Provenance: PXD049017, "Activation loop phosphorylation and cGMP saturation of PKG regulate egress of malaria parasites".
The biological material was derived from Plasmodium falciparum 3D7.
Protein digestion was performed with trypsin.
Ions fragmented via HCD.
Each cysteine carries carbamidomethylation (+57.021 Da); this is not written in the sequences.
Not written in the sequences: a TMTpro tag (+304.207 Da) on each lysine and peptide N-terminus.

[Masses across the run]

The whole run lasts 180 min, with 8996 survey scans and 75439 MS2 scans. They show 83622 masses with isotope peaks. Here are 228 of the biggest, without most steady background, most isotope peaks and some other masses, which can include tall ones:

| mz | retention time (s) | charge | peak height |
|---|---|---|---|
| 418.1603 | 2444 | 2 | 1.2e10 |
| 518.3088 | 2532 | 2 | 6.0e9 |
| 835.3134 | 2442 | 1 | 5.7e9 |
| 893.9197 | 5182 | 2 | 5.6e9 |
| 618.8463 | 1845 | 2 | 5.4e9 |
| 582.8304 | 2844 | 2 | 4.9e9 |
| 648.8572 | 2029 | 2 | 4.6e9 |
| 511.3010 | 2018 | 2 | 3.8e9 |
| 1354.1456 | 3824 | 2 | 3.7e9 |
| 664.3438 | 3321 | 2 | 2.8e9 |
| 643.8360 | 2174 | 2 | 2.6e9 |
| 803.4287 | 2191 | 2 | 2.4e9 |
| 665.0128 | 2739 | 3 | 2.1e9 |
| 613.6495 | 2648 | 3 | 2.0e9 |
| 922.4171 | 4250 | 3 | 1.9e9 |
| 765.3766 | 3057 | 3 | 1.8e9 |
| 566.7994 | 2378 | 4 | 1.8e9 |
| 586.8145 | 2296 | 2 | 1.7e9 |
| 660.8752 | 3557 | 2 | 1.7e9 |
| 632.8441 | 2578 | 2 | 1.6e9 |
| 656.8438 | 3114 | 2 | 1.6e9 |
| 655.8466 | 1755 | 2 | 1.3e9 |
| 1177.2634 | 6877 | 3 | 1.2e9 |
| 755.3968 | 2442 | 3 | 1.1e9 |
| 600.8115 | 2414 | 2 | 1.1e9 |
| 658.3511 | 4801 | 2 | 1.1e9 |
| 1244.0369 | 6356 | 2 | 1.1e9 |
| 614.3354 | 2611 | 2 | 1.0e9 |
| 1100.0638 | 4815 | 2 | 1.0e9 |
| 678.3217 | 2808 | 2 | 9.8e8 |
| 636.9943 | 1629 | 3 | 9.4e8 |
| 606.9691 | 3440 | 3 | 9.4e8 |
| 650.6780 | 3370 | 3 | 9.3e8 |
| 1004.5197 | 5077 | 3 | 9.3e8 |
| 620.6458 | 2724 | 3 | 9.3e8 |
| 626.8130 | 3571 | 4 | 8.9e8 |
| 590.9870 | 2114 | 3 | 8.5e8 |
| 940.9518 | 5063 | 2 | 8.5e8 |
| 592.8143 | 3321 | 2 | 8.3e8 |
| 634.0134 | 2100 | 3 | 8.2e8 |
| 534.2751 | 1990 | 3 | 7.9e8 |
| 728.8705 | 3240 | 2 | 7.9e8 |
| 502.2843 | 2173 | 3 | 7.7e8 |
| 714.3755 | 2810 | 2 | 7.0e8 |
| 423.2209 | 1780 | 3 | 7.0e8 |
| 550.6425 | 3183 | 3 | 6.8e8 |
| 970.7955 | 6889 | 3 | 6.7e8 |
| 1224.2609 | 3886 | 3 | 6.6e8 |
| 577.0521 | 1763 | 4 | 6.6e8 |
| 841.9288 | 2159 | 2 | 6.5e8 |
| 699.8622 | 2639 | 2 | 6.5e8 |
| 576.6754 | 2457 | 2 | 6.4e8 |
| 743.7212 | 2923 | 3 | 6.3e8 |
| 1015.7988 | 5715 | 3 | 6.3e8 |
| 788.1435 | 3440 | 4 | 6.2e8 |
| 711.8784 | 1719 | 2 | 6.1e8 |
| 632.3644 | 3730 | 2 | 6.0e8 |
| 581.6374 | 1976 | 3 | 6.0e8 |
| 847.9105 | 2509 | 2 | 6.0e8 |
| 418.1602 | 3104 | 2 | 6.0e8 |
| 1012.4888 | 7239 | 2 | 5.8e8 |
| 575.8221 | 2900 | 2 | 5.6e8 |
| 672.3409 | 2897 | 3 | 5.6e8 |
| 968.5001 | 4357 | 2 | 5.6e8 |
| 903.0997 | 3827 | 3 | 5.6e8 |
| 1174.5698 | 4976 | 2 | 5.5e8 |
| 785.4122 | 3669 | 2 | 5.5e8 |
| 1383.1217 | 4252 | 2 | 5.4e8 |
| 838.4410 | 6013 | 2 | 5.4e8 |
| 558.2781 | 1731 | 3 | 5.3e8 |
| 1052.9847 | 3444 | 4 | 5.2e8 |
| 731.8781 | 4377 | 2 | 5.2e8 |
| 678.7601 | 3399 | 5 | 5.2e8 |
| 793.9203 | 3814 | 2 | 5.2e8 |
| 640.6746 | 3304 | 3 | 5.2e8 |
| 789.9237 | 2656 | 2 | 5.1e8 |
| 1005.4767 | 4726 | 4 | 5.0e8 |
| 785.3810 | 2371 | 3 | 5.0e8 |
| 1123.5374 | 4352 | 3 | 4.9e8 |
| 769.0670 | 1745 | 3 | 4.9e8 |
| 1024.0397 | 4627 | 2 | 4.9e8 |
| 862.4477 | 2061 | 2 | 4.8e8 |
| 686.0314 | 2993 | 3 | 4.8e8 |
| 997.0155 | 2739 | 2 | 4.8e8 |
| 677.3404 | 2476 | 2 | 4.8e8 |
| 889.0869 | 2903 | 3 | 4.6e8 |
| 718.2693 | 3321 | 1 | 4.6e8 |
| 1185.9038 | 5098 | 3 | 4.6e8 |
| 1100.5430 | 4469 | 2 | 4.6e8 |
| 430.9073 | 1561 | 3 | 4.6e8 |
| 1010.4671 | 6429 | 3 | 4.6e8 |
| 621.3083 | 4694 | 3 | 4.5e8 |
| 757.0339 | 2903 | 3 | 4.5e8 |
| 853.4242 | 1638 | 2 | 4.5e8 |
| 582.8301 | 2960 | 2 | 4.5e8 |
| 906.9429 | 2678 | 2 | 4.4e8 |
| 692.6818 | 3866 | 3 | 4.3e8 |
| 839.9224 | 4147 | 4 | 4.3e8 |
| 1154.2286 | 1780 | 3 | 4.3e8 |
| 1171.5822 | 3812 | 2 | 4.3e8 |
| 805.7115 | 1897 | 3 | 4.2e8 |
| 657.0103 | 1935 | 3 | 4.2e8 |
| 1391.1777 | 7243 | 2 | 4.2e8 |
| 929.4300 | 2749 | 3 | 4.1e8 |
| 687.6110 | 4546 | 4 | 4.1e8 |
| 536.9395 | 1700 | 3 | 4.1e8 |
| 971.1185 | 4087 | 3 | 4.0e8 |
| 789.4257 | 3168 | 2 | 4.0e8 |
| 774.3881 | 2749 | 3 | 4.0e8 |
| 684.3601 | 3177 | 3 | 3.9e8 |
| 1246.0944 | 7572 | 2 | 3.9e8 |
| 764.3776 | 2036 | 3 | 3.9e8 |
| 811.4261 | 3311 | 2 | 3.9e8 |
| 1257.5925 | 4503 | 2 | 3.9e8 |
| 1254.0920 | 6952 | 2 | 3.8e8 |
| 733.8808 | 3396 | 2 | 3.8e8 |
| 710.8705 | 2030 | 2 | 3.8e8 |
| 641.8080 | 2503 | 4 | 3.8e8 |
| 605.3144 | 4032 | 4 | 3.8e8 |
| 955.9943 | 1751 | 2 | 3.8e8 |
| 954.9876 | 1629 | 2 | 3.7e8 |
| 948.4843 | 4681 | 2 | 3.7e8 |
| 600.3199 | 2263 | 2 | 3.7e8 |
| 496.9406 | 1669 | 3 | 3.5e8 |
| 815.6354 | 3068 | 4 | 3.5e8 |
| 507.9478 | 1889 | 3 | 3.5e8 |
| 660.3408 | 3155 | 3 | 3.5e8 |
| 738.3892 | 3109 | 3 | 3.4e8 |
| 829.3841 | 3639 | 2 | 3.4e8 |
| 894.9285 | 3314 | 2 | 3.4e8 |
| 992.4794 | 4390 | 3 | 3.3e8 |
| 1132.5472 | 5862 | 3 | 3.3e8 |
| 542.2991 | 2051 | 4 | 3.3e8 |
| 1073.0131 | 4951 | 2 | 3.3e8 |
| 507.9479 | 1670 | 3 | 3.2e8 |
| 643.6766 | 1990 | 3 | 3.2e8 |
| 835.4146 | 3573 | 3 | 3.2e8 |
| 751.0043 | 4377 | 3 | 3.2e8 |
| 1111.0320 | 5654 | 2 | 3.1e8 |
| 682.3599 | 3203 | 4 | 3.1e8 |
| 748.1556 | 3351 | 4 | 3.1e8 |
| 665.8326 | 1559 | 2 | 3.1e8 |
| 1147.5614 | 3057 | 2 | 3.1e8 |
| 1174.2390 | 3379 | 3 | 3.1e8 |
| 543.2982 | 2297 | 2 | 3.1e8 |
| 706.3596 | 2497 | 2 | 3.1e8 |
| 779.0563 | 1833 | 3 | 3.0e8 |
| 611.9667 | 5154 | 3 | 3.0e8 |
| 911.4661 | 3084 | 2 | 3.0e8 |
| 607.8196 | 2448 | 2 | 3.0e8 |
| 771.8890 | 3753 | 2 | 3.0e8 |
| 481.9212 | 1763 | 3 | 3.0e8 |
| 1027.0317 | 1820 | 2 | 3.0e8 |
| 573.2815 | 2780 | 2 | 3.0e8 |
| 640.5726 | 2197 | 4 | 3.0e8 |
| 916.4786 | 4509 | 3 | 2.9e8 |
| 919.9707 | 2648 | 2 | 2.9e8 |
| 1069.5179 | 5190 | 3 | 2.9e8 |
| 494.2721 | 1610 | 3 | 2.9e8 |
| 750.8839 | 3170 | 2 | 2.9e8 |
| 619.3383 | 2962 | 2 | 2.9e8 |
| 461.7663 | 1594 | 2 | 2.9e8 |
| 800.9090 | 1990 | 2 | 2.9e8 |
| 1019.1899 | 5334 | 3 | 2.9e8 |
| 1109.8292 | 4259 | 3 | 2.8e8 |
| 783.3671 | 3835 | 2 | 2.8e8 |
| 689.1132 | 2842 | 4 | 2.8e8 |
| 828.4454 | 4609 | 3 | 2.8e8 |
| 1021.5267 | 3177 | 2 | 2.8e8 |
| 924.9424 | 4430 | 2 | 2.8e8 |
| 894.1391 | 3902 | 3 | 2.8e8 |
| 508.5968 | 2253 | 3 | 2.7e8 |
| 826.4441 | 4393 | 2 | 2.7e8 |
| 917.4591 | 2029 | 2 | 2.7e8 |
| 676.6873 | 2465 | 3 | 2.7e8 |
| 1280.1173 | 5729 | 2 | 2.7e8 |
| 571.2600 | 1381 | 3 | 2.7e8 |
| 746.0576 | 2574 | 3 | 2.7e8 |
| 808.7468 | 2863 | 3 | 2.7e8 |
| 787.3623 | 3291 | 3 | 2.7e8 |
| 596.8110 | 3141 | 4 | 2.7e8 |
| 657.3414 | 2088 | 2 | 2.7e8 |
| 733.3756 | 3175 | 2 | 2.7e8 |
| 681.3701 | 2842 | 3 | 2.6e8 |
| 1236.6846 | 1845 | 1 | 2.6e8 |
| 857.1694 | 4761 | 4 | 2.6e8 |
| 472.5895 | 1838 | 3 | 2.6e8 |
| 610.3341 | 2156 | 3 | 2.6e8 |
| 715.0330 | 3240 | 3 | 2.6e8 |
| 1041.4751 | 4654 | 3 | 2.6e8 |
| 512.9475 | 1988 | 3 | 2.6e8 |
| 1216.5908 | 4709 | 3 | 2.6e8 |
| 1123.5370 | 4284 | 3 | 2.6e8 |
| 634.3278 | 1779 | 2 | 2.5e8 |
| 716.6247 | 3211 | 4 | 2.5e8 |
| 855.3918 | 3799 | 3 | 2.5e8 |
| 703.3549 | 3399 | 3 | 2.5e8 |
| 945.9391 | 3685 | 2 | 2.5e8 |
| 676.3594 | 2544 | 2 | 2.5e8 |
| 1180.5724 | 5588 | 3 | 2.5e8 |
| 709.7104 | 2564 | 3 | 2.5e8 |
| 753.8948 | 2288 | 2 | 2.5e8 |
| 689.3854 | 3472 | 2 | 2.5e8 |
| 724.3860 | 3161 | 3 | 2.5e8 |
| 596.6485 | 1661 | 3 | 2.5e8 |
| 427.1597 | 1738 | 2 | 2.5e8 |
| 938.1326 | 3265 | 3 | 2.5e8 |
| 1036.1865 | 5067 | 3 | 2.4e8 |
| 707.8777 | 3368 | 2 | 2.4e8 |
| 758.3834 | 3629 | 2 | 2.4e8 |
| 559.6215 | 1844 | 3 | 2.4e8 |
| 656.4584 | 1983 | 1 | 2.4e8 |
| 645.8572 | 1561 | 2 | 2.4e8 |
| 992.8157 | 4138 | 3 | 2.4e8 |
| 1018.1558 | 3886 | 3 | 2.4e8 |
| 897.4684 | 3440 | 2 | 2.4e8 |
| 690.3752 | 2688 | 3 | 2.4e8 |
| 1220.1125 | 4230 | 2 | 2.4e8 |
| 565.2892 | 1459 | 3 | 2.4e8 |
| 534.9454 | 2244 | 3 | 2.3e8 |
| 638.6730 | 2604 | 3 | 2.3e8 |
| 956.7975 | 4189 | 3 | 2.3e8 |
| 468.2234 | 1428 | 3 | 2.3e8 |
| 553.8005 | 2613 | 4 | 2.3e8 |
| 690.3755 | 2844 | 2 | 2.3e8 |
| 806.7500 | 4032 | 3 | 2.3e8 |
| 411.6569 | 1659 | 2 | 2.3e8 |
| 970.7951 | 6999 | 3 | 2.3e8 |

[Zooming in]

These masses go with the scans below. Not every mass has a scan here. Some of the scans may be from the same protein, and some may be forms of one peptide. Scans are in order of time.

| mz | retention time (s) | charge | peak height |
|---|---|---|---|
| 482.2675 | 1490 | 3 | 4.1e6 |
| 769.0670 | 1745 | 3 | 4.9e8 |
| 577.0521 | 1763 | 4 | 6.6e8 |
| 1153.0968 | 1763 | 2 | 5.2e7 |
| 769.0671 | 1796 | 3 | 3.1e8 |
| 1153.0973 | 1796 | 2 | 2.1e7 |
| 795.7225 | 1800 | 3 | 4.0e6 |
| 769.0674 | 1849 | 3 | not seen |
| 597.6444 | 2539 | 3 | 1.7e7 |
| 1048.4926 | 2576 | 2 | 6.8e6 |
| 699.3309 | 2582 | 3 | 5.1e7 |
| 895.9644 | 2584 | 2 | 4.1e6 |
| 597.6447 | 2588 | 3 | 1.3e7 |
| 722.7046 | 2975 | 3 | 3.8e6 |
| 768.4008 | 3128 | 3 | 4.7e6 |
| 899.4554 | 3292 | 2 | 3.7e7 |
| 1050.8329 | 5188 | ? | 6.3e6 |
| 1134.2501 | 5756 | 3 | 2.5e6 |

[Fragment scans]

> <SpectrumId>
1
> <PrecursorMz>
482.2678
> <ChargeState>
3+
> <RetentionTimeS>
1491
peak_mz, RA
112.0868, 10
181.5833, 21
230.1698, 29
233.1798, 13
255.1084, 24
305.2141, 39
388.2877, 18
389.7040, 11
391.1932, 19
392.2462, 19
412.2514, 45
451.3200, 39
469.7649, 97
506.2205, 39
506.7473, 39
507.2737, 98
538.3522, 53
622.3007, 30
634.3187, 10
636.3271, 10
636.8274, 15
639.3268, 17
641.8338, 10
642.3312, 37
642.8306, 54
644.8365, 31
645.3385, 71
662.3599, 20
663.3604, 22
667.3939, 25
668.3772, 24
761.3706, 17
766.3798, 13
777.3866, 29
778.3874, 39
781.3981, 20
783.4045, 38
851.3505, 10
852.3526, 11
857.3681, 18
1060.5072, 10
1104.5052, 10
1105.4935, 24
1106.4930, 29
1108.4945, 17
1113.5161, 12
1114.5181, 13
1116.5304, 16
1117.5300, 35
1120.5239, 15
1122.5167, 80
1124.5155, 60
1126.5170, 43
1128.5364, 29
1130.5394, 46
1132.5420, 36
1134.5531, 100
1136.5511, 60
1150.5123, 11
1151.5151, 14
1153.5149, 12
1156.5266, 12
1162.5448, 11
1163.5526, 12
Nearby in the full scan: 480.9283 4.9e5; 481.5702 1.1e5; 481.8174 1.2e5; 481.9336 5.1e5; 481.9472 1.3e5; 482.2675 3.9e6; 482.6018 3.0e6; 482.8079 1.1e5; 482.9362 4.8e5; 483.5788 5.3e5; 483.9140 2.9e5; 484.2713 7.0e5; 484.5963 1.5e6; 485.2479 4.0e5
Interpreted peaks: [(451.3200, "y1"), (538.3522, "y2"), (667.3939, "y3"), (412.2514, "y4++"), (469.7649, "y5++"), (392.2462, "b1"), (507.2737, "b2"), (622.3007, "b3"), (389.7040, "b4++"), (761.3706, "b4-NH3"), (112.0868, "imm(R-NH3)"), (305.2141, "cleaved tag")]
Candidates, best first:
1) SDDRESK - 99%

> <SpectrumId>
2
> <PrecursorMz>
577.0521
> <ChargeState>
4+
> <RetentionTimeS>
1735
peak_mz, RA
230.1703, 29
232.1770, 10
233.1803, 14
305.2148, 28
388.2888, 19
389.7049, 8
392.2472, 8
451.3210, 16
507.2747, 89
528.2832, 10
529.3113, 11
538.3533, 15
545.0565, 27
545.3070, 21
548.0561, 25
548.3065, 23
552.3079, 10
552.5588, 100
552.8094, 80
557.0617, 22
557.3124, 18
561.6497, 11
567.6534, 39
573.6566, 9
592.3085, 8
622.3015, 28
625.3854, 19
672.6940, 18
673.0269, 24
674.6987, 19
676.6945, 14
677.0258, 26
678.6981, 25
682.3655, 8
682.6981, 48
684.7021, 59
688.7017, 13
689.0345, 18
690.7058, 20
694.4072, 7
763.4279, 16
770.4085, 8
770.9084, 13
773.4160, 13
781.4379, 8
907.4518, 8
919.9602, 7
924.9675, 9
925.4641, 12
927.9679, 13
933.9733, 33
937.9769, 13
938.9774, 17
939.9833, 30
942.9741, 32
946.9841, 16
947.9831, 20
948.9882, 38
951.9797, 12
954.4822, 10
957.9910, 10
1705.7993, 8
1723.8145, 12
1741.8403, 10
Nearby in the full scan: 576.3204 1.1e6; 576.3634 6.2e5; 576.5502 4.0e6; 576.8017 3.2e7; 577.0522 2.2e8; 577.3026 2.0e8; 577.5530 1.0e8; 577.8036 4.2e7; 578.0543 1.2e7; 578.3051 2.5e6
Compared with scan 1, this peptide measures about 860.40 Da heavier. Recurring here: scan 1's b1, b2, b3, b4++, y1 and y2.
Interpreted peaks: [(451.3210, "y1"), (538.3533, "y2"), (625.3854, "y3"), (392.2472, "b1"), (507.2747, "b2"), (622.3015, "b3"), (389.7049, "b4++"), (907.4518, "b5"), (694.4072, "y4-H3PO4"), (781.4379, "y5-H3PO4"), (552.5588, "prec-H3PO4++++"), (305.2148, "cleaved tag"), (552.8094, "prec-H3PO4++++ isotope")]
Candidates, best first:
1) SDDRESKSS[Phospho]SSK - 65%
2) SDDRESKS[Phospho]SSSK - 25%
3) SDDRES[Phospho]KSSSSK - 10%
Same sequence; the site is what is uncertain.

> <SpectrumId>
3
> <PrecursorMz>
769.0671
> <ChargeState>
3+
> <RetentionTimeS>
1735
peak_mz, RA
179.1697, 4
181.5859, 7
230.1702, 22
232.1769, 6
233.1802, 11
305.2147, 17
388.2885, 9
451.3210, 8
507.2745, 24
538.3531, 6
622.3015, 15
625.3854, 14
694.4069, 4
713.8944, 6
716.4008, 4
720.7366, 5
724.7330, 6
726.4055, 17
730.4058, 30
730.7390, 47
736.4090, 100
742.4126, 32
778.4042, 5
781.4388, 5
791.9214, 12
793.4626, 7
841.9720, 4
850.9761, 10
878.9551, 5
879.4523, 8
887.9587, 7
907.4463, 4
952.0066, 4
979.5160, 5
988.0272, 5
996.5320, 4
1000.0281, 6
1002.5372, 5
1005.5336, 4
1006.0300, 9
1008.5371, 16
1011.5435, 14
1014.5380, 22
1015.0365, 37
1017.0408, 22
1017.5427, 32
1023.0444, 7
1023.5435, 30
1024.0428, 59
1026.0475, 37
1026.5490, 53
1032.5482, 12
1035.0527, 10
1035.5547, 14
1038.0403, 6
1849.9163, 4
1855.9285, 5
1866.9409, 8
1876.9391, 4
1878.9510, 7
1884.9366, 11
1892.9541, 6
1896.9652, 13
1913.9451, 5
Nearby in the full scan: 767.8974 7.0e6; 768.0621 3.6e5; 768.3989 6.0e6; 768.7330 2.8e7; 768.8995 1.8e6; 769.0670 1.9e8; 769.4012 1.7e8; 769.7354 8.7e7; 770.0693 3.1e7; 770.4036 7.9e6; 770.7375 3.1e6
Relative to scan 1, the neutral mass is about 860.40 Da heavier. Recurring here: scan 1's b2, b3, y1 and y2.
Interpreted peaks: [(451.3210, "y1"), (538.3531, "y2"), (625.3854, "y3"), (1913.9451, "y11"), (507.2745, "b2"), (622.3015, "b3"), (778.4042, "b4"), (907.4463, "b5"), (713.8944, "b7++"), (694.4069, "y4-H3PO4"), (781.4388, "y5-H3PO4"), (793.4626, "y9-H3PO4++"), (850.9761, "y10-H3PO4++"), (791.9214, "b9-H3PO4++"), (878.9551, "b11-H3PO4++"), (879.4523, "a5"), (736.4090, "prec-H3PO4+++"), (305.2147, "cleaved tag")]
Candidates, best first:
1) SDDRESKSS[Phospho]SSK - 85%
2) SDDRESKS[Phospho]SSSK - 10%
Same sequence; the site is what is uncertain.

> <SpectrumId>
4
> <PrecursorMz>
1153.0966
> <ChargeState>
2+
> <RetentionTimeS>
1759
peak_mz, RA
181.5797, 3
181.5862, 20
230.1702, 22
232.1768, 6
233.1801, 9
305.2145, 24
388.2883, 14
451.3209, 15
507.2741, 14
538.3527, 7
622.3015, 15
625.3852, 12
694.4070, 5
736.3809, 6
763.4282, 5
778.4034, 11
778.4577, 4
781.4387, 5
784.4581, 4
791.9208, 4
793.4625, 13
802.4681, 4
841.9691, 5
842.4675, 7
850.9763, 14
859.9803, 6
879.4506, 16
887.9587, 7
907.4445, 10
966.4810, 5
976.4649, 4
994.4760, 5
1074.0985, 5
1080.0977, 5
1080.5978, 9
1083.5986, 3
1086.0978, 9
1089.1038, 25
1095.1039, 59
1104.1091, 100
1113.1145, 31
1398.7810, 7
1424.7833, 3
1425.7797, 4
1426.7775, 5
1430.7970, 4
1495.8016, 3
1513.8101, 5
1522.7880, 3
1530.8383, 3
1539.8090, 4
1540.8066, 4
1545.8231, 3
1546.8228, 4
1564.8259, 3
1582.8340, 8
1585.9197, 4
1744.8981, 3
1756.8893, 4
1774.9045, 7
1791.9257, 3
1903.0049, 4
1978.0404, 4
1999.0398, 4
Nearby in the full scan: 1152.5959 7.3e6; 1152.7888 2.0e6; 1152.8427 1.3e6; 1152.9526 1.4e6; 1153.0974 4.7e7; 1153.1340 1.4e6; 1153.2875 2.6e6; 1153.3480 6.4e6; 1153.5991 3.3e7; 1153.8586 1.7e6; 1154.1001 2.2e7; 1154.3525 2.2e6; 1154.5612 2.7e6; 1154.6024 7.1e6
The same neutral mass as scan 3, in a different charge state and at about the same time. The peaks in common include that scan's b2, b3, b4, b5, y1, y2 and y3.
Interpreted peaks: [(451.3209, "y1"), (538.3527, "y2"), (625.3852, "y3"), (507.2741, "b2"), (622.3015, "b3"), (778.4034, "b4"), (907.4445, "b5"), (994.4760, "b6"), (1426.7775, "b7"), (1513.8101, "b8"), (694.4070, "y4-H3PO4"), (781.4387, "y5-H3PO4"), (1585.9197, "y9-H3PO4"), (793.4625, "y9-H3PO4++"), (850.9763, "y10-H3PO4++"), (976.4649, "b6-H2O"), (1495.8016, "b8-H2O"), (1582.8340, "b9-H3PO4"), (791.9208, "b9-H3PO4++"), (1756.8893, "b11-H3PO4"), (879.4506, "a5"), (966.4810, "a6"), (1398.7810, "a7"), (1104.1091, "prec-H3PO4++"), (305.2145, "cleaved tag")]
Candidates, best first:
1) SDDRESKSS[Phospho]SSK - 98%

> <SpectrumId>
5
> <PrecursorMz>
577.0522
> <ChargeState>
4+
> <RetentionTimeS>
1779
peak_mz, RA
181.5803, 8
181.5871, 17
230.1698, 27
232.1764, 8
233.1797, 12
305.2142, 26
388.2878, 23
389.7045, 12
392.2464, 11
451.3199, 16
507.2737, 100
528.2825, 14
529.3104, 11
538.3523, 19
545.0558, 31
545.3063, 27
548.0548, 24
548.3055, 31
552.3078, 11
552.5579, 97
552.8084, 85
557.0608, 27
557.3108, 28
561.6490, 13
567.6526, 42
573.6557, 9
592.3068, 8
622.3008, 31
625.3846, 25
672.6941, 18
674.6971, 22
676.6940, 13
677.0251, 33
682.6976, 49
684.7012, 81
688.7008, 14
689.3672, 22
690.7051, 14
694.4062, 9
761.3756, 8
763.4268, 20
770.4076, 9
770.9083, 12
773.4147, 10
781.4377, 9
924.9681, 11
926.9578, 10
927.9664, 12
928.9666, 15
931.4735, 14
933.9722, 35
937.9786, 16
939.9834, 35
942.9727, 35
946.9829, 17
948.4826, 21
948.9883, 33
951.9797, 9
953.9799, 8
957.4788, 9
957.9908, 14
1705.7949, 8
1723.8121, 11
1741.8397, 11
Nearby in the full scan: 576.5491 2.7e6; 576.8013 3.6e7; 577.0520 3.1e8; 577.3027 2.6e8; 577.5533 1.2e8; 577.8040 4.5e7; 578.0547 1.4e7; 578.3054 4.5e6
Same neutral mass as scan 3, in a different charge state. Shared peaks include scan 3's b2, b3, y1, y2 and y3.
Interpreted peaks: [(451.3199, "y1"), (538.3523, "y2"), (625.3846, "y3"), (957.4788, "y11++"), (392.2464, "b1"), (507.2737, "b2"), (622.3008, "b3"), (389.7045, "b4++"), (694.4062, "y4-H3PO4"), (781.4377, "y5-H3PO4"), (761.3756, "b4-NH3"), (552.5579, "prec-H3PO4++++"), (305.2142, "cleaved tag"), (552.8084, "prec-H3PO4++++ isotope")]
Candidates, best first:
1) SDDRESKSS[Phospho]SSK - 60%
2) SDDRESKS[Phospho]SSSK - 25%
3) SDDRES[Phospho]KSSSSK - 10%
Same sequence; the site is what is uncertain.

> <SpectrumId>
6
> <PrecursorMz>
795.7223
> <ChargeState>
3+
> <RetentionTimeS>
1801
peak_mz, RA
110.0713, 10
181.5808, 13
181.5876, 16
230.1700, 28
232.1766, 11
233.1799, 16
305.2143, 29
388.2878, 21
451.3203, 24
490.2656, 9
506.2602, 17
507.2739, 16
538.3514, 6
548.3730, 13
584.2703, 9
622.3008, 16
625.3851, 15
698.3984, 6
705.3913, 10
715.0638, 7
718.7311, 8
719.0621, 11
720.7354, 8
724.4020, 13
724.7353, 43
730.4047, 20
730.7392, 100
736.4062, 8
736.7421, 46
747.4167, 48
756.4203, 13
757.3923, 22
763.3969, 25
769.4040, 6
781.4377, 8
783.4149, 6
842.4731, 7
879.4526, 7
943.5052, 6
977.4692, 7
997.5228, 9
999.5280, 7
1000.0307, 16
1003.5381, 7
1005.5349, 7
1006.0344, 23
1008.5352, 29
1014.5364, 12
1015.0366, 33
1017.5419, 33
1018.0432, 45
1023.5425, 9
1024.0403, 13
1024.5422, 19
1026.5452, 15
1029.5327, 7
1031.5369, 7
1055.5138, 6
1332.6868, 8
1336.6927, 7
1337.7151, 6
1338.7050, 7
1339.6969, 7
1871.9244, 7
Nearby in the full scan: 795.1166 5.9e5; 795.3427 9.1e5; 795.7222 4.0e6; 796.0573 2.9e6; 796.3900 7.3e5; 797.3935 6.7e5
Compared with scan 3, this peptide measures about 79.97 Da heavier. Shared peaks include that scan's b2, b3, y1, y2 and y3.
Interpreted peaks: [(451.3203, "y1"), (538.3514, "y2"), (625.3851, "y3"), (507.2739, "b2"), (622.3008, "b3"), (781.4377, "y5-H3PO4"), (305.2143, "cleaved tag")]
Candidates, best first:
1) SDDRES[Phospho]KSS[Phospho]SSK - 55%
2) SDDRES[Phospho]KS[Phospho]SSSK - 30%
3) something unlisted - 15%
Same sequence; the site is what is uncertain.

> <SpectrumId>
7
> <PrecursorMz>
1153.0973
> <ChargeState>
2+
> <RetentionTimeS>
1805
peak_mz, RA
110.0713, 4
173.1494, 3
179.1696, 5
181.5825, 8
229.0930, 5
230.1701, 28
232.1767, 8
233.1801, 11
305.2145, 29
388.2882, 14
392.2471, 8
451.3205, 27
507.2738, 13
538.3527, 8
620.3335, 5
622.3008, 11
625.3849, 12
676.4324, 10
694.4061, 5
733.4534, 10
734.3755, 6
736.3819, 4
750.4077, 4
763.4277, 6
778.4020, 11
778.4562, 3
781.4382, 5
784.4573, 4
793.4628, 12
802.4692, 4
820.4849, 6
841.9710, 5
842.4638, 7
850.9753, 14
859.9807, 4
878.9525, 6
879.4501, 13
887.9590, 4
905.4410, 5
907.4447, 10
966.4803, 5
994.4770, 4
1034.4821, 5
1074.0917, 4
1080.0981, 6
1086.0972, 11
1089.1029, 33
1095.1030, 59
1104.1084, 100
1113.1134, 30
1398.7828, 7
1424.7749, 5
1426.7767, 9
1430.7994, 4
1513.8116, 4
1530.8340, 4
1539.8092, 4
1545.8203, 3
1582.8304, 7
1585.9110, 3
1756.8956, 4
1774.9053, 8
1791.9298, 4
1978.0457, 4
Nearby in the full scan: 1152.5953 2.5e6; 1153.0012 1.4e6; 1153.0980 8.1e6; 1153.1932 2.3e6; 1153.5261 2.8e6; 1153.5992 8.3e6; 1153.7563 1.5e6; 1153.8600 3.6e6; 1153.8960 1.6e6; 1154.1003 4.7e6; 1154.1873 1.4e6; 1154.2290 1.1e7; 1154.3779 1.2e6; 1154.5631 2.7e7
The same neutral mass as scan 3, in a different charge state. Shared peaks include that scan's b2, b3, b4, b5, y1, y2 and y3.
Interpreted peaks: [(451.3205, "y1"), (538.3527, "y2"), (625.3849, "y3"), (392.2471, "b1"), (507.2738, "b2"), (622.3008, "b3"), (778.4020, "b4"), (907.4447, "b5"), (994.4770, "b6"), (1426.7767, "b7"), (1513.8116, "b8"), (694.4061, "y4-H3PO4"), (781.4382, "y5-H3PO4"), (1585.9110, "y9-H3PO4"), (793.4628, "y9-H3PO4++"), (850.9753, "y10-H3PO4++"), (1582.8304, "b9-H3PO4"), (1756.8956, "b11-H3PO4"), (878.9525, "b11-H3PO4++"), (750.4077, "a4"), (879.4501, "a5"), (966.4803, "a6"), (1398.7828, "a7"), (1104.1084, "prec-H3PO4++"), (305.2145, "cleaved tag")]
Candidates, best first:
1) SDDRESKSS[Phospho]SSK - 98%

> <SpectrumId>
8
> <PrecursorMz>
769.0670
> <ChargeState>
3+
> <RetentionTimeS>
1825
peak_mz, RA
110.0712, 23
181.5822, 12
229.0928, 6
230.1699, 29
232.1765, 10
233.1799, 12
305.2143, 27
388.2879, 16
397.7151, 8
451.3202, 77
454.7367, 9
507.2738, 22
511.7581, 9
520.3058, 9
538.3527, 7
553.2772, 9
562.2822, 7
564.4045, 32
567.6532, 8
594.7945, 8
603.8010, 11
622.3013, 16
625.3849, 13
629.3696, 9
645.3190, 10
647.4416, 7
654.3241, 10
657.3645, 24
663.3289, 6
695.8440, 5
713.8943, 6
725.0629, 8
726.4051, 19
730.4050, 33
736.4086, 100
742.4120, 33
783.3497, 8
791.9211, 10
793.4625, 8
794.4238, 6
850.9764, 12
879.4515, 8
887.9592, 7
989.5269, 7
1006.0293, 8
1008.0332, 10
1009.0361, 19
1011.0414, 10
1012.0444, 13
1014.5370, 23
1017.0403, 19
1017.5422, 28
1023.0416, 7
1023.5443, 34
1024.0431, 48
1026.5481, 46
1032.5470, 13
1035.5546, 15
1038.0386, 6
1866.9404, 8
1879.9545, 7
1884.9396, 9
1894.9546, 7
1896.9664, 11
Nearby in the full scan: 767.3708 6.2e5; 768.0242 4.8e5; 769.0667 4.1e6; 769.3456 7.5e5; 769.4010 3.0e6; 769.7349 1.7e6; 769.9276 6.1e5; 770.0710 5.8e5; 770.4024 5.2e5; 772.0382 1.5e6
Same precursor as scan 3, but 2 min later. The peaks in common include scan 3's b2, b3, b7++, y1, y2 and y3.
Interpreted peaks: [(451.3202, "y1"), (538.3527, "y2"), (625.3849, "y3"), (507.2738, "b2"), (622.3013, "b3"), (713.8943, "b7++"), (793.4625, "y9-H3PO4++"), (850.9764, "y10-H3PO4++"), (791.9211, "b9-H3PO4++"), (736.4086, "prec-H3PO4+++"), (305.2143, "cleaved tag")]
Candidates, best first:
1) SDDRESKSS[Phospho]SSK - 70%
2) SDDRESKS[Phospho]SSSK - 25%
Same sequence; the site is what is uncertain.

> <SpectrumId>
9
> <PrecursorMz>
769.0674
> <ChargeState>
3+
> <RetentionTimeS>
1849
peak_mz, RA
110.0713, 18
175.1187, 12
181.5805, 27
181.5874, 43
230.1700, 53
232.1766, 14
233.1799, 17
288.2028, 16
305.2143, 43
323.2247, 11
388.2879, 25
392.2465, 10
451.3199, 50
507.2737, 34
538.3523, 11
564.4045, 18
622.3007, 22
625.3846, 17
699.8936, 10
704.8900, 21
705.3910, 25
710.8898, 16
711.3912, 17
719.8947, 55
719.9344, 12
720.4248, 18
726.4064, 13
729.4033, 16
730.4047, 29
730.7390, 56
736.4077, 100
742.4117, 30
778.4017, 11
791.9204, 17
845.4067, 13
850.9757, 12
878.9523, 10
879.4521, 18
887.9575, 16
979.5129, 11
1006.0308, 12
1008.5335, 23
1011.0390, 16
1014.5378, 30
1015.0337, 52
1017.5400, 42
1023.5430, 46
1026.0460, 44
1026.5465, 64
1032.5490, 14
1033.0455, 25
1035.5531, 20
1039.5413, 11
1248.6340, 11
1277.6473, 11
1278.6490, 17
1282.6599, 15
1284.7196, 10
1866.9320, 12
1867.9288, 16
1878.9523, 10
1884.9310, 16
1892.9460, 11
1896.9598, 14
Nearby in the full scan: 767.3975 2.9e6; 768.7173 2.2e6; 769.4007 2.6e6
Same neutral mass as scan 7, in a different charge state. A modification may sit on another residue here, which would move the fragments between the two sites. Shared peaks include scan 7's b1, b2, b3, b4, y1, y2 and y3.
Interpreted peaks: [(451.3199, "y1"), (538.3523, "y2"), (625.3846, "y3"), (392.2465, "b1"), (507.2737, "b2"), (622.3007, "b3"), (778.4017, "b4"), (850.9757, "y10-H3PO4++"), (704.8900, "b7-H3PO4++"), (791.9204, "b9-H3PO4++"), (878.9523, "b11-H3PO4++"), (736.4077, "prec-H3PO4+++"), (305.2143, "cleaved tag"), (705.3910, "b7-H3PO4++ isotope"), (879.4521, "b11-H3PO4++ isotope")]
Candidates, best first:
1) SDDRES[Phospho]KSSSSK - 70%
2) SDDRESKSS[Phospho]SSK - 20%
3) SDDRESKS[Phospho]SSSK - 5%
Same sequence; the site is what is uncertain.

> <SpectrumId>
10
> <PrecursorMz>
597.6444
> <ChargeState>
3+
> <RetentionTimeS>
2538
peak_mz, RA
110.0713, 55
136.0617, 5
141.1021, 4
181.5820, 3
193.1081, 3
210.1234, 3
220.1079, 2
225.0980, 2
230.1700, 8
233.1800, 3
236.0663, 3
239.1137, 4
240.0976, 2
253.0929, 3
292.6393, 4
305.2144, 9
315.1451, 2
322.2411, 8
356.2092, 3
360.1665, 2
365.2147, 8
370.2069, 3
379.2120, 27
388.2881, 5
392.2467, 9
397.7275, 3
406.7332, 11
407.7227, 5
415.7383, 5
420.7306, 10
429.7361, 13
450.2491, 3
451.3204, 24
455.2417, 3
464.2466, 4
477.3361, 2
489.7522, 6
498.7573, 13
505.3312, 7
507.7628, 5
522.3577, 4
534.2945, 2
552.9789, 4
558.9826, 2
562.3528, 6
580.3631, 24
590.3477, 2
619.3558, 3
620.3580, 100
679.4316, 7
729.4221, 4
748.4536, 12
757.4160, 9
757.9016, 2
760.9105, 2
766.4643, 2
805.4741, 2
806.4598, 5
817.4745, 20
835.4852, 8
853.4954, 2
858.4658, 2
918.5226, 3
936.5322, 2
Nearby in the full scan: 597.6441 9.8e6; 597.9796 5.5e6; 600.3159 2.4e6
Interpreted peaks: [(451.3204, "y1"), (580.3631, "y2"), (679.4316, "y3"), (766.4643, "y4"), (392.2467, "b1"), (505.3312, "b2"), (620.3580, "b3"), (757.4160, "b4"), (379.2120, "b4++"), (858.4658, "b5"), (429.7361, "b5++"), (562.3528, "y2-H2O"), (748.4536, "y4-H2O"), (835.4852, "y5-H3PO4"), (936.5322, "y6-H3PO4"), (370.2069, "b4-H2O++"), (420.7306, "b5-H2O++"), (464.2466, "b6-H3PO4++"), (507.7628, "b7-H3PO4++"), (477.3361, "a2"), (729.4221, "a4"), (225.0980, "int DH-CO"), (239.1137, "int HT"), (253.0929, "int DH"), (110.0713, "imm(H)"), (305.2144, "cleaved tag")]
Candidates, best first:
1) SLDHTS[Phospho]SVEK - 85%
2) SLDHT[Phospho]SSVEK - 5%
3) SLDHTSS[Phospho]VEK - 5%
Same sequence; the site is what is uncertain.

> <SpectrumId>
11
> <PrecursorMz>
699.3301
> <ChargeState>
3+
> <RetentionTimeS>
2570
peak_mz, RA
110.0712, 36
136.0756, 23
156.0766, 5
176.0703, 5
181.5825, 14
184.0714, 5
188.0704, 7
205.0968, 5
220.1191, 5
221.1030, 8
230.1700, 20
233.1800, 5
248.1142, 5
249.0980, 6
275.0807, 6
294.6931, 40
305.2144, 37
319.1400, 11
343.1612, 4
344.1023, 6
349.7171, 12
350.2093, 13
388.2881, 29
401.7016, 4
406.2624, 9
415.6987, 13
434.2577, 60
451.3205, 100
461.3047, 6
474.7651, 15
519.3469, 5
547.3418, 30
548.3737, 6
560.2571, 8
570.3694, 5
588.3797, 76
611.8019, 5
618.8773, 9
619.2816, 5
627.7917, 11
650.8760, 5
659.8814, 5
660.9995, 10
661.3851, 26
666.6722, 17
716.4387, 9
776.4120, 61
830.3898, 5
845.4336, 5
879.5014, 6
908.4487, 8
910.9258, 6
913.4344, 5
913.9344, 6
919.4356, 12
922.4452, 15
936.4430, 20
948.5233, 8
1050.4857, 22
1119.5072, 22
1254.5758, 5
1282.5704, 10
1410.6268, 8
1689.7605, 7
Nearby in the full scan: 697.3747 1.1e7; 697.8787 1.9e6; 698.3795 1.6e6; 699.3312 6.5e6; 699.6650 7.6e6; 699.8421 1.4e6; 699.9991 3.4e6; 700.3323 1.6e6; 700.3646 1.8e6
Interpreted peaks: [(451.3205, "y1"), (588.3797, "y2"), (294.6931, "y2++"), (716.4387, "y3"), (879.5014, "y4"), (434.2577, "b1"), (547.3418, "b2"), (661.3851, "b3"), (776.4120, "b4"), (936.4430, "b5"), (1050.4857, "b6"), (570.3694, "y2-H2O"), (350.2093, "y3-NH3++"), (948.5233, "y5-H3PO4"), (474.7651, "y5-H3PO4++"), (611.8019, "y7-H3PO4++"), (1119.5072, "b7-H3PO4"), (1282.5704, "b8-H3PO4"), (1410.6268, "b9-H3PO4"), (406.2624, "a1"), (519.3469, "a2"), (908.4487, "a5"), (666.6722, "prec-H3PO4+++"), (275.0807, "int CN"), (343.1612, "int LND"), (110.0712, "imm(H)"), (136.0756, "imm(Y)"), (305.2144, "cleaved tag")]
Candidates, best first:
1) ELNDCNS[Phospho]YQHK - 99%

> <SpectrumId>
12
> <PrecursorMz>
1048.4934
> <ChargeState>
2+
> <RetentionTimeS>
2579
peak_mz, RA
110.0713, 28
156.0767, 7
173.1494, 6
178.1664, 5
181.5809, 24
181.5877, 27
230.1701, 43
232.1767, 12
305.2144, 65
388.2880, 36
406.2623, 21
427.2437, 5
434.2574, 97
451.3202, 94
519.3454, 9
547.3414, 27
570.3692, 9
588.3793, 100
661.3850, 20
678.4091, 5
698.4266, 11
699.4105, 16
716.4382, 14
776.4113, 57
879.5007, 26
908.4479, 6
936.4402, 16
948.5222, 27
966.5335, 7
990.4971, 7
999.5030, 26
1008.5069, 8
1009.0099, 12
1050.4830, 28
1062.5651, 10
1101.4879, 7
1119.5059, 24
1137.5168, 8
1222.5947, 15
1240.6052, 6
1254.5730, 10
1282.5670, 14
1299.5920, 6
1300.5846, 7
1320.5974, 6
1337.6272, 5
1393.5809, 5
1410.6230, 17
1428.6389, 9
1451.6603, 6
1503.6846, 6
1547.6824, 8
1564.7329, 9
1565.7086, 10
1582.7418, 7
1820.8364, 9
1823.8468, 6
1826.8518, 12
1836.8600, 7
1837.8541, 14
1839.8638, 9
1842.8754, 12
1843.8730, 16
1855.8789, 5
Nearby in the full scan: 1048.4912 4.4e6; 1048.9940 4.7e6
The same neutral mass as scan 11, at another charge and at about the same time. Shared peaks include that scan's b3, b4, b5, b6, y1, y2, y3 and y4.
Interpreted peaks: [(451.3202, "y1"), (588.3793, "y2"), (716.4382, "y3"), (879.5007, "y4"), (434.2574, "b1"), (547.3414, "b2"), (661.3850, "b3"), (776.4113, "b4"), (936.4402, "b5"), (1050.4830, "b6"), (570.3692, "y2-H2O"), (698.4266, "y3-H2O"), (699.4105, "y3-NH3"), (948.5222, "y5-H3PO4"), (1062.5651, "y6-H3PO4"), (1222.5947, "y7-H3PO4"), (1337.6272, "y8-H3PO4"), (1451.6603, "y9-H3PO4"), (1119.5059, "b7-H3PO4"), (1282.5670, "b8-H3PO4"), (1410.6230, "b9-H3PO4"), (1547.6824, "b10-H3PO4"), (406.2623, "a1"), (519.3454, "a2"), (908.4479, "a5"), (999.5030, "prec-H3PO4++"), (110.0713, "imm(H)"), (305.2144, "cleaved tag")]
Candidates, best first:
1) ELNDCNS[Phospho]YQHK - 99%

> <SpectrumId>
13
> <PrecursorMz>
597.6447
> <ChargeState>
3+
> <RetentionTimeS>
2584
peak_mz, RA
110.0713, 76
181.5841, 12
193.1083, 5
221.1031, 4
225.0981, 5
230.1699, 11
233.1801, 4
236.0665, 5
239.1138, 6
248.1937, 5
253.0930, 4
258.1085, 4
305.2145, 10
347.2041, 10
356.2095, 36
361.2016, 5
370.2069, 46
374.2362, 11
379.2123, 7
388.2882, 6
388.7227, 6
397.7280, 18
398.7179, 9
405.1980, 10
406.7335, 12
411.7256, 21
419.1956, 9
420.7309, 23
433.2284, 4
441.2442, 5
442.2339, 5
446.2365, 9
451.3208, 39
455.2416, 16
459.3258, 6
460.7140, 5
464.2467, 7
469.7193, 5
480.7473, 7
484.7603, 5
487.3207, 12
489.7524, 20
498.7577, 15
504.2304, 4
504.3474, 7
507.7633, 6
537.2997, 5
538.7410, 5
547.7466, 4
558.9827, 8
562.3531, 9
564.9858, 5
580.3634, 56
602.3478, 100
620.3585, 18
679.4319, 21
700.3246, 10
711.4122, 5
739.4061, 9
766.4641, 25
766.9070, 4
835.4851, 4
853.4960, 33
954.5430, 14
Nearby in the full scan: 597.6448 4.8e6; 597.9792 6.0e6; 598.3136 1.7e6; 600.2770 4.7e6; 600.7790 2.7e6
The same precursor as scan 10. A modification may sit on another residue here, which would move the fragments between the two sites. Recurring here: that scan's y1, y2, y3 and y4.
Interpreted peaks: [(451.3208, "y1"), (580.3634, "y2"), (679.4319, "y3"), (766.4641, "y4"), (853.4960, "y5"), (954.5430, "y6"), (700.3246, "b3"), (419.1956, "b4++"), (469.7193, "b5++"), (562.3531, "y2-H2O"), (835.4851, "y5-H2O"), (537.2997, "y7-H2O++"), (487.3207, "b2-H3PO4"), (602.3478, "b3-H3PO4"), (739.4061, "b4-H3PO4"), (370.2069, "b4-H3PO4++"), (420.7309, "b5-H3PO4++"), (460.7140, "b5-H2O++"), (464.2467, "b6-H3PO4++"), (504.2304, "b6-H2O++"), (507.7633, "b7-H3PO4++"), (547.7466, "b7-H2O++"), (564.9858, "prec-H3PO4+++"), (221.1031, "int HT-H2O"), (225.0981, "int DH-CO"), (239.1138, "int HT"), (253.0930, "int DH"), (110.0713, "imm(H)"), (305.2145, "cleaved tag")]
Candidates, best first:
1) S[Phospho]LDHTSSVEK - 99%

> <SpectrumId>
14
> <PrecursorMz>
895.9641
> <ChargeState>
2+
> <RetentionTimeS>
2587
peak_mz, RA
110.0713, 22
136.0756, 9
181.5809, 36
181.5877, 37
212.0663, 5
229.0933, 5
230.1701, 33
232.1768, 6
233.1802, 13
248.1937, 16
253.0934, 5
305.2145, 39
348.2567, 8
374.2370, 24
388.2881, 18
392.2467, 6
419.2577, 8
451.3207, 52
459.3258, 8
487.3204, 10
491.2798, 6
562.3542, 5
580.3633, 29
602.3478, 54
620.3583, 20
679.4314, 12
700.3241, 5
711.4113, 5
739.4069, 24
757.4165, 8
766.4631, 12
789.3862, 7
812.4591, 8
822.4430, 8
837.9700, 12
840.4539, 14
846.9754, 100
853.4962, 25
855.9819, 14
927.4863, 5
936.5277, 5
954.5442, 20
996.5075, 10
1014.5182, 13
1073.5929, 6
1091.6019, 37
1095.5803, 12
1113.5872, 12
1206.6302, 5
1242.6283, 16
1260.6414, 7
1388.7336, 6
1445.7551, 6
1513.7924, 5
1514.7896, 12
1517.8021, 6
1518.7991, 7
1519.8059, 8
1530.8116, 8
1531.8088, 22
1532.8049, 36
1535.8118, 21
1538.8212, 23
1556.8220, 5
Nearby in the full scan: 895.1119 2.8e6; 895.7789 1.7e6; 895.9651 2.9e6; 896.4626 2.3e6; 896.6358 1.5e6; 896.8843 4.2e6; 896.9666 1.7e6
The same neutral mass as scan 13, in a different charge state and at about the same time. Recurring here: that scan's b3, y1, y2, y3, y4, y5 and y6.
Interpreted peaks: [(451.3207, "y1"), (580.3633, "y2"), (679.4314, "y3"), (766.4631, "y4"), (853.4962, "y5"), (954.5442, "y6"), (1091.6019, "y7"), (1206.6302, "y8"), (700.3241, "b3"), (562.3542, "y2-H2O"), (936.5277, "y6-H2O"), (1073.5929, "y7-H2O"), (487.3204, "b2-H3PO4"), (602.3478, "b3-H3PO4"), (739.4069, "b4-H3PO4"), (840.4539, "b5-H3PO4"), (927.4863, "b6-H3PO4"), (1014.5182, "b7-H3PO4"), (1113.5872, "b8-H3PO4"), (1242.6283, "b9-H3PO4"), (846.9754, "prec-H3PO4++"), (253.0934, "int DH"), (110.0713, "imm(H)"), (305.2145, "cleaved tag")]
Candidates, best first:
1) S[Phospho]LDHTSSVEK - 99%

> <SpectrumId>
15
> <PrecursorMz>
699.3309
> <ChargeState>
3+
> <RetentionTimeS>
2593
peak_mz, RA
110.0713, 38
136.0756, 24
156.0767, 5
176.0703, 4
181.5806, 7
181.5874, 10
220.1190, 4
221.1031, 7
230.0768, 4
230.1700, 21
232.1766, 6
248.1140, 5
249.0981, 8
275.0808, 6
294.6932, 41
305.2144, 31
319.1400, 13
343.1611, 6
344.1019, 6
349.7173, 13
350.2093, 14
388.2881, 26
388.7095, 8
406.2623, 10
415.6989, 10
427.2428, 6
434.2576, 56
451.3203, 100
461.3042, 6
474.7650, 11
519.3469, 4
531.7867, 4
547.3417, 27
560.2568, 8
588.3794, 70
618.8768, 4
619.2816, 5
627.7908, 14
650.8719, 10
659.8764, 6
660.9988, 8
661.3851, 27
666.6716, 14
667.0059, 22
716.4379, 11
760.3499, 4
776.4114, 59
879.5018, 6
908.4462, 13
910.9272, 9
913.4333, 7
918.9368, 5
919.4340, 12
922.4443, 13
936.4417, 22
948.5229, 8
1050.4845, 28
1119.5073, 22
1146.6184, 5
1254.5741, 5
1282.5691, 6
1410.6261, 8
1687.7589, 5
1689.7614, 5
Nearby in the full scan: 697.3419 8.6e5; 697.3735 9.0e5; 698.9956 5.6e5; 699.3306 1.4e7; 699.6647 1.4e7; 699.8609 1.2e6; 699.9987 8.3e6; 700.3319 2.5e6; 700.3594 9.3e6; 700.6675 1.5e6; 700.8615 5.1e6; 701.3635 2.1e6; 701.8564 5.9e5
Same neutral mass as scan 12, in a different charge state and at about the same time. Recurring here: that scan's b3, b4, b5, b6, y1, y2, y3 and y4.
Interpreted peaks: [(451.3203, "y1"), (588.3794, "y2"), (294.6932, "y2++"), (716.4379, "y3"), (879.5018, "y4"), (434.2576, "b1"), (547.3417, "b2"), (661.3851, "b3"), (776.4114, "b4"), (936.4417, "b5"), (1050.4845, "b6"), (350.2093, "y3-NH3++"), (948.5229, "y5-H3PO4"), (474.7650, "y5-H3PO4++"), (531.7867, "y6-H3PO4++"), (1119.5073, "b7-H3PO4"), (1282.5691, "b8-H3PO4"), (1410.6261, "b9-H3PO4"), (406.2623, "a1"), (519.3469, "a2"), (908.4462, "a5"), (666.6716, "prec-H3PO4+++"), (230.0768, "int ND"), (275.0808, "int CN"), (343.1611, "int LND"), (110.0713, "imm(H)"), (136.0756, "imm(Y)"), (305.2144, "cleaved tag"), (667.0059, "prec-H3PO4+++ isotope")]
Candidates, best first:
1) ELNDCNS[Phospho]YQHK - 99%

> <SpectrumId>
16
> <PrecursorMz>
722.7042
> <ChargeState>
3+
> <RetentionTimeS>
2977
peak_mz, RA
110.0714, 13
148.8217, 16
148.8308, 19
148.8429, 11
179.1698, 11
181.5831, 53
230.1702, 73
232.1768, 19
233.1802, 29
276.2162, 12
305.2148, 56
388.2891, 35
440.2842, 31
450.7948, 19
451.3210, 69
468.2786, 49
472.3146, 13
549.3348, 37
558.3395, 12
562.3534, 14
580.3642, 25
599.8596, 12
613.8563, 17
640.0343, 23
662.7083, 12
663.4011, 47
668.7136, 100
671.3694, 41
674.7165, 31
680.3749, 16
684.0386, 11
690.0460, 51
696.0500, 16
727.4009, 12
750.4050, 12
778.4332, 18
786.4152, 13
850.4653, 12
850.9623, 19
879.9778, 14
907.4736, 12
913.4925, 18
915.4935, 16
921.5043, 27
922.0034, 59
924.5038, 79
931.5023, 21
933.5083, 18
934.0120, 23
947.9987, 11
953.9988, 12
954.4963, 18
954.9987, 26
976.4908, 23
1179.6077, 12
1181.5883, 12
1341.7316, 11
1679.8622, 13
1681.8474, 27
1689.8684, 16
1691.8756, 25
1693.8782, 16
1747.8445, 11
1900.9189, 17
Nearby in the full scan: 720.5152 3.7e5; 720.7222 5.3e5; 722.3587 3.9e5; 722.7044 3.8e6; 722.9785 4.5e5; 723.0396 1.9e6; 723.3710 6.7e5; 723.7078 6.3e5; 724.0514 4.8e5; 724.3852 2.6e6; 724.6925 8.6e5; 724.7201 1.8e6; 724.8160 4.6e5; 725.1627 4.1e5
Interpreted peaks: [(451.3210, "y1"), (580.3642, "y2"), (727.4009, "y3"), (468.2786, "b1"), (450.7948, "b2++"), (562.3534, "y2-H2O"), (663.4011, "y3-CH4SO"), (778.4332, "y4-CH4SO"), (907.4736, "y5-CH4SO"), (549.3348, "b4-H3PO4++"), (613.8563, "b5-H3PO4++"), (1341.7316, "b6-H3PO4"), (671.3694, "b6-H3PO4++"), (440.2842, "a1"), (690.0460, "prec-H3PO4+++"), (305.2148, "cleaved tag")]
Candidates, best first:
1) YKQS[Phospho]EDM[Oxidation]EK - 99%

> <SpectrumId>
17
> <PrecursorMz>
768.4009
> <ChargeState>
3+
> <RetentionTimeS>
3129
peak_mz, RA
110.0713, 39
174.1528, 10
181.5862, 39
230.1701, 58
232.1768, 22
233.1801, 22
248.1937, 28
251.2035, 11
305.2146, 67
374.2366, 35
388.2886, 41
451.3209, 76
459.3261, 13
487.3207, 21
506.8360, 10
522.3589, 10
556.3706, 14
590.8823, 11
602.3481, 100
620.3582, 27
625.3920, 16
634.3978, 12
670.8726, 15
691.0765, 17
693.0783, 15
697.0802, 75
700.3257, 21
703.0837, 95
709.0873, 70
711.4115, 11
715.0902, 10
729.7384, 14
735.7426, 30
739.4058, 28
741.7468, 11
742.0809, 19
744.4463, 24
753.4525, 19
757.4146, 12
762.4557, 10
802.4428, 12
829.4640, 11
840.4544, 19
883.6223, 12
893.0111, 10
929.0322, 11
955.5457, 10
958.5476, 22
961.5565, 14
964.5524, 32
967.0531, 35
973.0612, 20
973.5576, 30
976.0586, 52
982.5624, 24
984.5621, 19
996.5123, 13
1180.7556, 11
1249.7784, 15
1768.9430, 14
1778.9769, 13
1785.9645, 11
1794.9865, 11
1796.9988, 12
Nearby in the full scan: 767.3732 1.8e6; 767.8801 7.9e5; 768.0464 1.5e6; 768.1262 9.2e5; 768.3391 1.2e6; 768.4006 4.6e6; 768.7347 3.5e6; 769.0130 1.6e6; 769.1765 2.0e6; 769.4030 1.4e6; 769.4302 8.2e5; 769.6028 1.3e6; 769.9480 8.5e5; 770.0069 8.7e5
Interpreted peaks: [(451.3209, "y1"), (883.6223, "y2"), (506.8360, "y3++"), (556.3706, "y4++"), (802.4428, "y8++"), (700.3257, "b3"), (1180.7556, "y5-H3PO4"), (590.8823, "y5-H3PO4++"), (634.3978, "y6-H3PO4++"), (753.4525, "y8-H3PO4++"), (487.3207, "b2-H3PO4"), (602.3481, "b3-H3PO4"), (739.4058, "b4-H3PO4"), (840.4544, "b5-H3PO4"), (735.7426, "prec-H3PO4+++"), (110.0713, "imm(H)"), (305.2146, "cleaved tag")]
Candidates, best first:
1) S[Phospho]LDHTSS[Phospho]VEKK - 95%

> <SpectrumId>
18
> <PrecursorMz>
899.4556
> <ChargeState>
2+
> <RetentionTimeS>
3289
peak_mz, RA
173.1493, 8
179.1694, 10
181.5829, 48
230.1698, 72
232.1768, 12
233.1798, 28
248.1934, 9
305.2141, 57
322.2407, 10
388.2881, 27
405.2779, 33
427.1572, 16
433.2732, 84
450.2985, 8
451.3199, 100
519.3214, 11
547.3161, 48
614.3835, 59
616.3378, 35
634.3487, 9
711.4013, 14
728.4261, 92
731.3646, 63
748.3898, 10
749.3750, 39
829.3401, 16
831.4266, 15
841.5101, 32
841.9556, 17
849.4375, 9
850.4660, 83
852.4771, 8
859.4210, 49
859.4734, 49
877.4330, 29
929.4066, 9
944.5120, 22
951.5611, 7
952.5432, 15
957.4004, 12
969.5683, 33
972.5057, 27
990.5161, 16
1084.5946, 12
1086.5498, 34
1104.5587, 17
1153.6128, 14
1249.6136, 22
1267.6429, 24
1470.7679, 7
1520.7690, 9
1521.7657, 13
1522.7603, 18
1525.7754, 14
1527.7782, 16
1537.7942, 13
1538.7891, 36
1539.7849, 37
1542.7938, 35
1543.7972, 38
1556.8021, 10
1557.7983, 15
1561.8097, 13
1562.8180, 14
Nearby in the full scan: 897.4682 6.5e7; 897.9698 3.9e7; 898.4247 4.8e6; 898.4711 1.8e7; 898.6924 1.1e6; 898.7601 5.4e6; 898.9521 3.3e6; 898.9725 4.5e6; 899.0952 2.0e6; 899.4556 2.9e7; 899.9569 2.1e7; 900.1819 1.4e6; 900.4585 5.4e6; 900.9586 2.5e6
Interpreted peaks: [(451.3199, "y1"), (614.3835, "y2"), (728.4261, "y3"), (841.5101, "y4"), (969.5683, "y5"), (1084.5946, "y6"), (433.2732, "b1"), (547.3161, "b2"), (829.3401, "b4"), (957.4004, "b5"), (711.4013, "y3-NH3"), (952.5432, "y5-NH3"), (1153.6128, "y7-H3PO4"), (616.3378, "b3-H3PO4"), (731.3646, "b4-H3PO4"), (859.4210, "b5-H3PO4"), (972.5057, "b6-H3PO4"), (1086.5498, "b7-H3PO4"), (1249.6136, "b8-H3PO4"), (405.2779, "a1"), (519.3214, "a2"), (929.4066, "a5"), (850.4660, "prec-H3PO4++"), (305.2141, "cleaved tag")]
Candidates, best first:
1) QNS[Phospho]DQINYK - 99%

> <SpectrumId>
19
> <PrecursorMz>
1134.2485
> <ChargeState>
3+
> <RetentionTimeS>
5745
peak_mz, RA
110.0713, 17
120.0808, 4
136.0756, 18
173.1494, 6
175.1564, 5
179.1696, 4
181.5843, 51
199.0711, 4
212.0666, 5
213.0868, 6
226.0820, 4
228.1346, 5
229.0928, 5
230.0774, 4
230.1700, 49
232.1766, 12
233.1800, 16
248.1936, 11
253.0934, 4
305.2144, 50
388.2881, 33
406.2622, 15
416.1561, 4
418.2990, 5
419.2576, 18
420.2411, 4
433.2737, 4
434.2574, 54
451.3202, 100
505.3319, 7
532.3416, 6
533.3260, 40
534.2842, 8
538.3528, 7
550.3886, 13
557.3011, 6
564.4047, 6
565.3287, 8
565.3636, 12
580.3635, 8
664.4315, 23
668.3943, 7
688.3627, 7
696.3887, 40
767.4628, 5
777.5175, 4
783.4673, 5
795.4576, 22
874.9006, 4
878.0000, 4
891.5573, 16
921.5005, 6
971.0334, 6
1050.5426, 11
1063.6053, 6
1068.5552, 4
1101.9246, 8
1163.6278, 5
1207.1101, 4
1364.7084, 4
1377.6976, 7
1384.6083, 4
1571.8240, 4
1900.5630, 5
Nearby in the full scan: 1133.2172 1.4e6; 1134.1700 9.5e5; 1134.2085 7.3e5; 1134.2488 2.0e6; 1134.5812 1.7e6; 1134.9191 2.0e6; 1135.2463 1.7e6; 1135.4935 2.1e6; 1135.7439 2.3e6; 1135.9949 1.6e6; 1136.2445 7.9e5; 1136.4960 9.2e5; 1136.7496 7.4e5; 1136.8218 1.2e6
Interpreted peaks: [(451.3202, "y1"), (550.3886, "y2"), (664.4315, "y3"), (777.5175, "y4"), (891.5573, "y5"), (1063.6053, "y7"), (434.2574, "b1"), (533.3260, "b2"), (696.3887, "b3"), (795.4576, "b4"), (921.5005, "b6-H3PO4"), (1050.5426, "b7-H3PO4"), (1163.6278, "b8-H3PO4"), (406.2622, "a1"), (505.3319, "a2"), (668.3943, "a3"), (767.4628, "a4"), (228.1346, "int NI"), (230.0774, "int DN"), (136.0756, "imm(Y)"), (305.2144, "cleaved tag")]
Candidates, best first:
1) EVYVGS[Phospho]EIAEGEKEEGDNINVK - 99%

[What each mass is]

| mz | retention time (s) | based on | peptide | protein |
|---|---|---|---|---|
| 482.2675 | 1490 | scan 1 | SDDRESK | Early transcribed membrane protein 4 (Q8IFM9) |
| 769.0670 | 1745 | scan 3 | SDDRESKSS[Phospho]SSK (site uncertain) | Early transcribed membrane protein 4 (Q8IFM9) |
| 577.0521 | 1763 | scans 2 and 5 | SDDRESKSS[Phospho]SSK (site uncertain) | Early transcribed membrane protein 4 (Q8IFM9) |
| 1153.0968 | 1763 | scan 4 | SDDRESKSS[Phospho]SSK | Early transcribed membrane protein 4 (Q8IFM9) |
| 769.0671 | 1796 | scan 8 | SDDRESKSS[Phospho]SSK (site uncertain) | Early transcribed membrane protein 4 (Q8IFM9) |
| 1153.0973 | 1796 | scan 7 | SDDRESKSS[Phospho]SSK | Early transcribed membrane protein 4 (Q8IFM9) |
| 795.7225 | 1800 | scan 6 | SDDRES[Phospho]KSS[Phospho]SSK (site uncertain) | Early transcribed membrane protein 4 (Q8IFM9) |
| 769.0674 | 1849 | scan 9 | SDDRES[Phospho]KSSSSK (site uncertain) | Early transcribed membrane protein 4 (Q8IFM9) |
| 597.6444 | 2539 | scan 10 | SLDHTS[Phospho]SVEK (site uncertain) | WD repeat-containing protein (C6KSR4) |
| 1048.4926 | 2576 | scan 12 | ELNDCNS[Phospho]YQHK | WD repeat-containing protein (C6KSR4) |
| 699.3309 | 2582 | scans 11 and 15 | ELNDCNS[Phospho]YQHK | WD repeat-containing protein (C6KSR4) |
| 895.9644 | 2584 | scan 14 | S[Phospho]LDHTSSVEK | WD repeat-containing protein (C6KSR4) |
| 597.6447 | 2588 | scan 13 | S[Phospho]LDHTSSVEK | WD repeat-containing protein (C6KSR4) |
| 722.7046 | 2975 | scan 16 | YKQS[Phospho]EDM[Oxidation]EK | WD repeat-containing protein (C6KSR4) |
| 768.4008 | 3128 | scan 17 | S[Phospho]LDHTSS[Phospho]VEKK | WD repeat-containing protein (C6KSR4) |
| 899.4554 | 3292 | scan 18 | QNS[Phospho]DQINYK | WD repeat-containing protein (C6KSR4) |
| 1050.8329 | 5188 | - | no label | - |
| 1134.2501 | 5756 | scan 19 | EVYVGS[Phospho]EIAEGEKEEGDNINVK | WD repeat-containing protein (C6KSR4) |

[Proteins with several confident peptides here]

- Scans 1, 2, 3, 4, 5, 6, 7, 8 and 9: 2 peptides of Early transcribed membrane protein 4 (PF3D7_0423700, Q8IFM9). These scans cover residues 117-128 of its 136 residues.
- Scans 10, 11, 12, 13, 14, 15, 16, 17, 18 and 19: 6 peptides of WD repeat-containing protein (PF3D7_0606600, C6KSR4). These scans cover residues 361-382, 768-776, 934-942, 951-961 and 1962-1972 of its 2414 residues.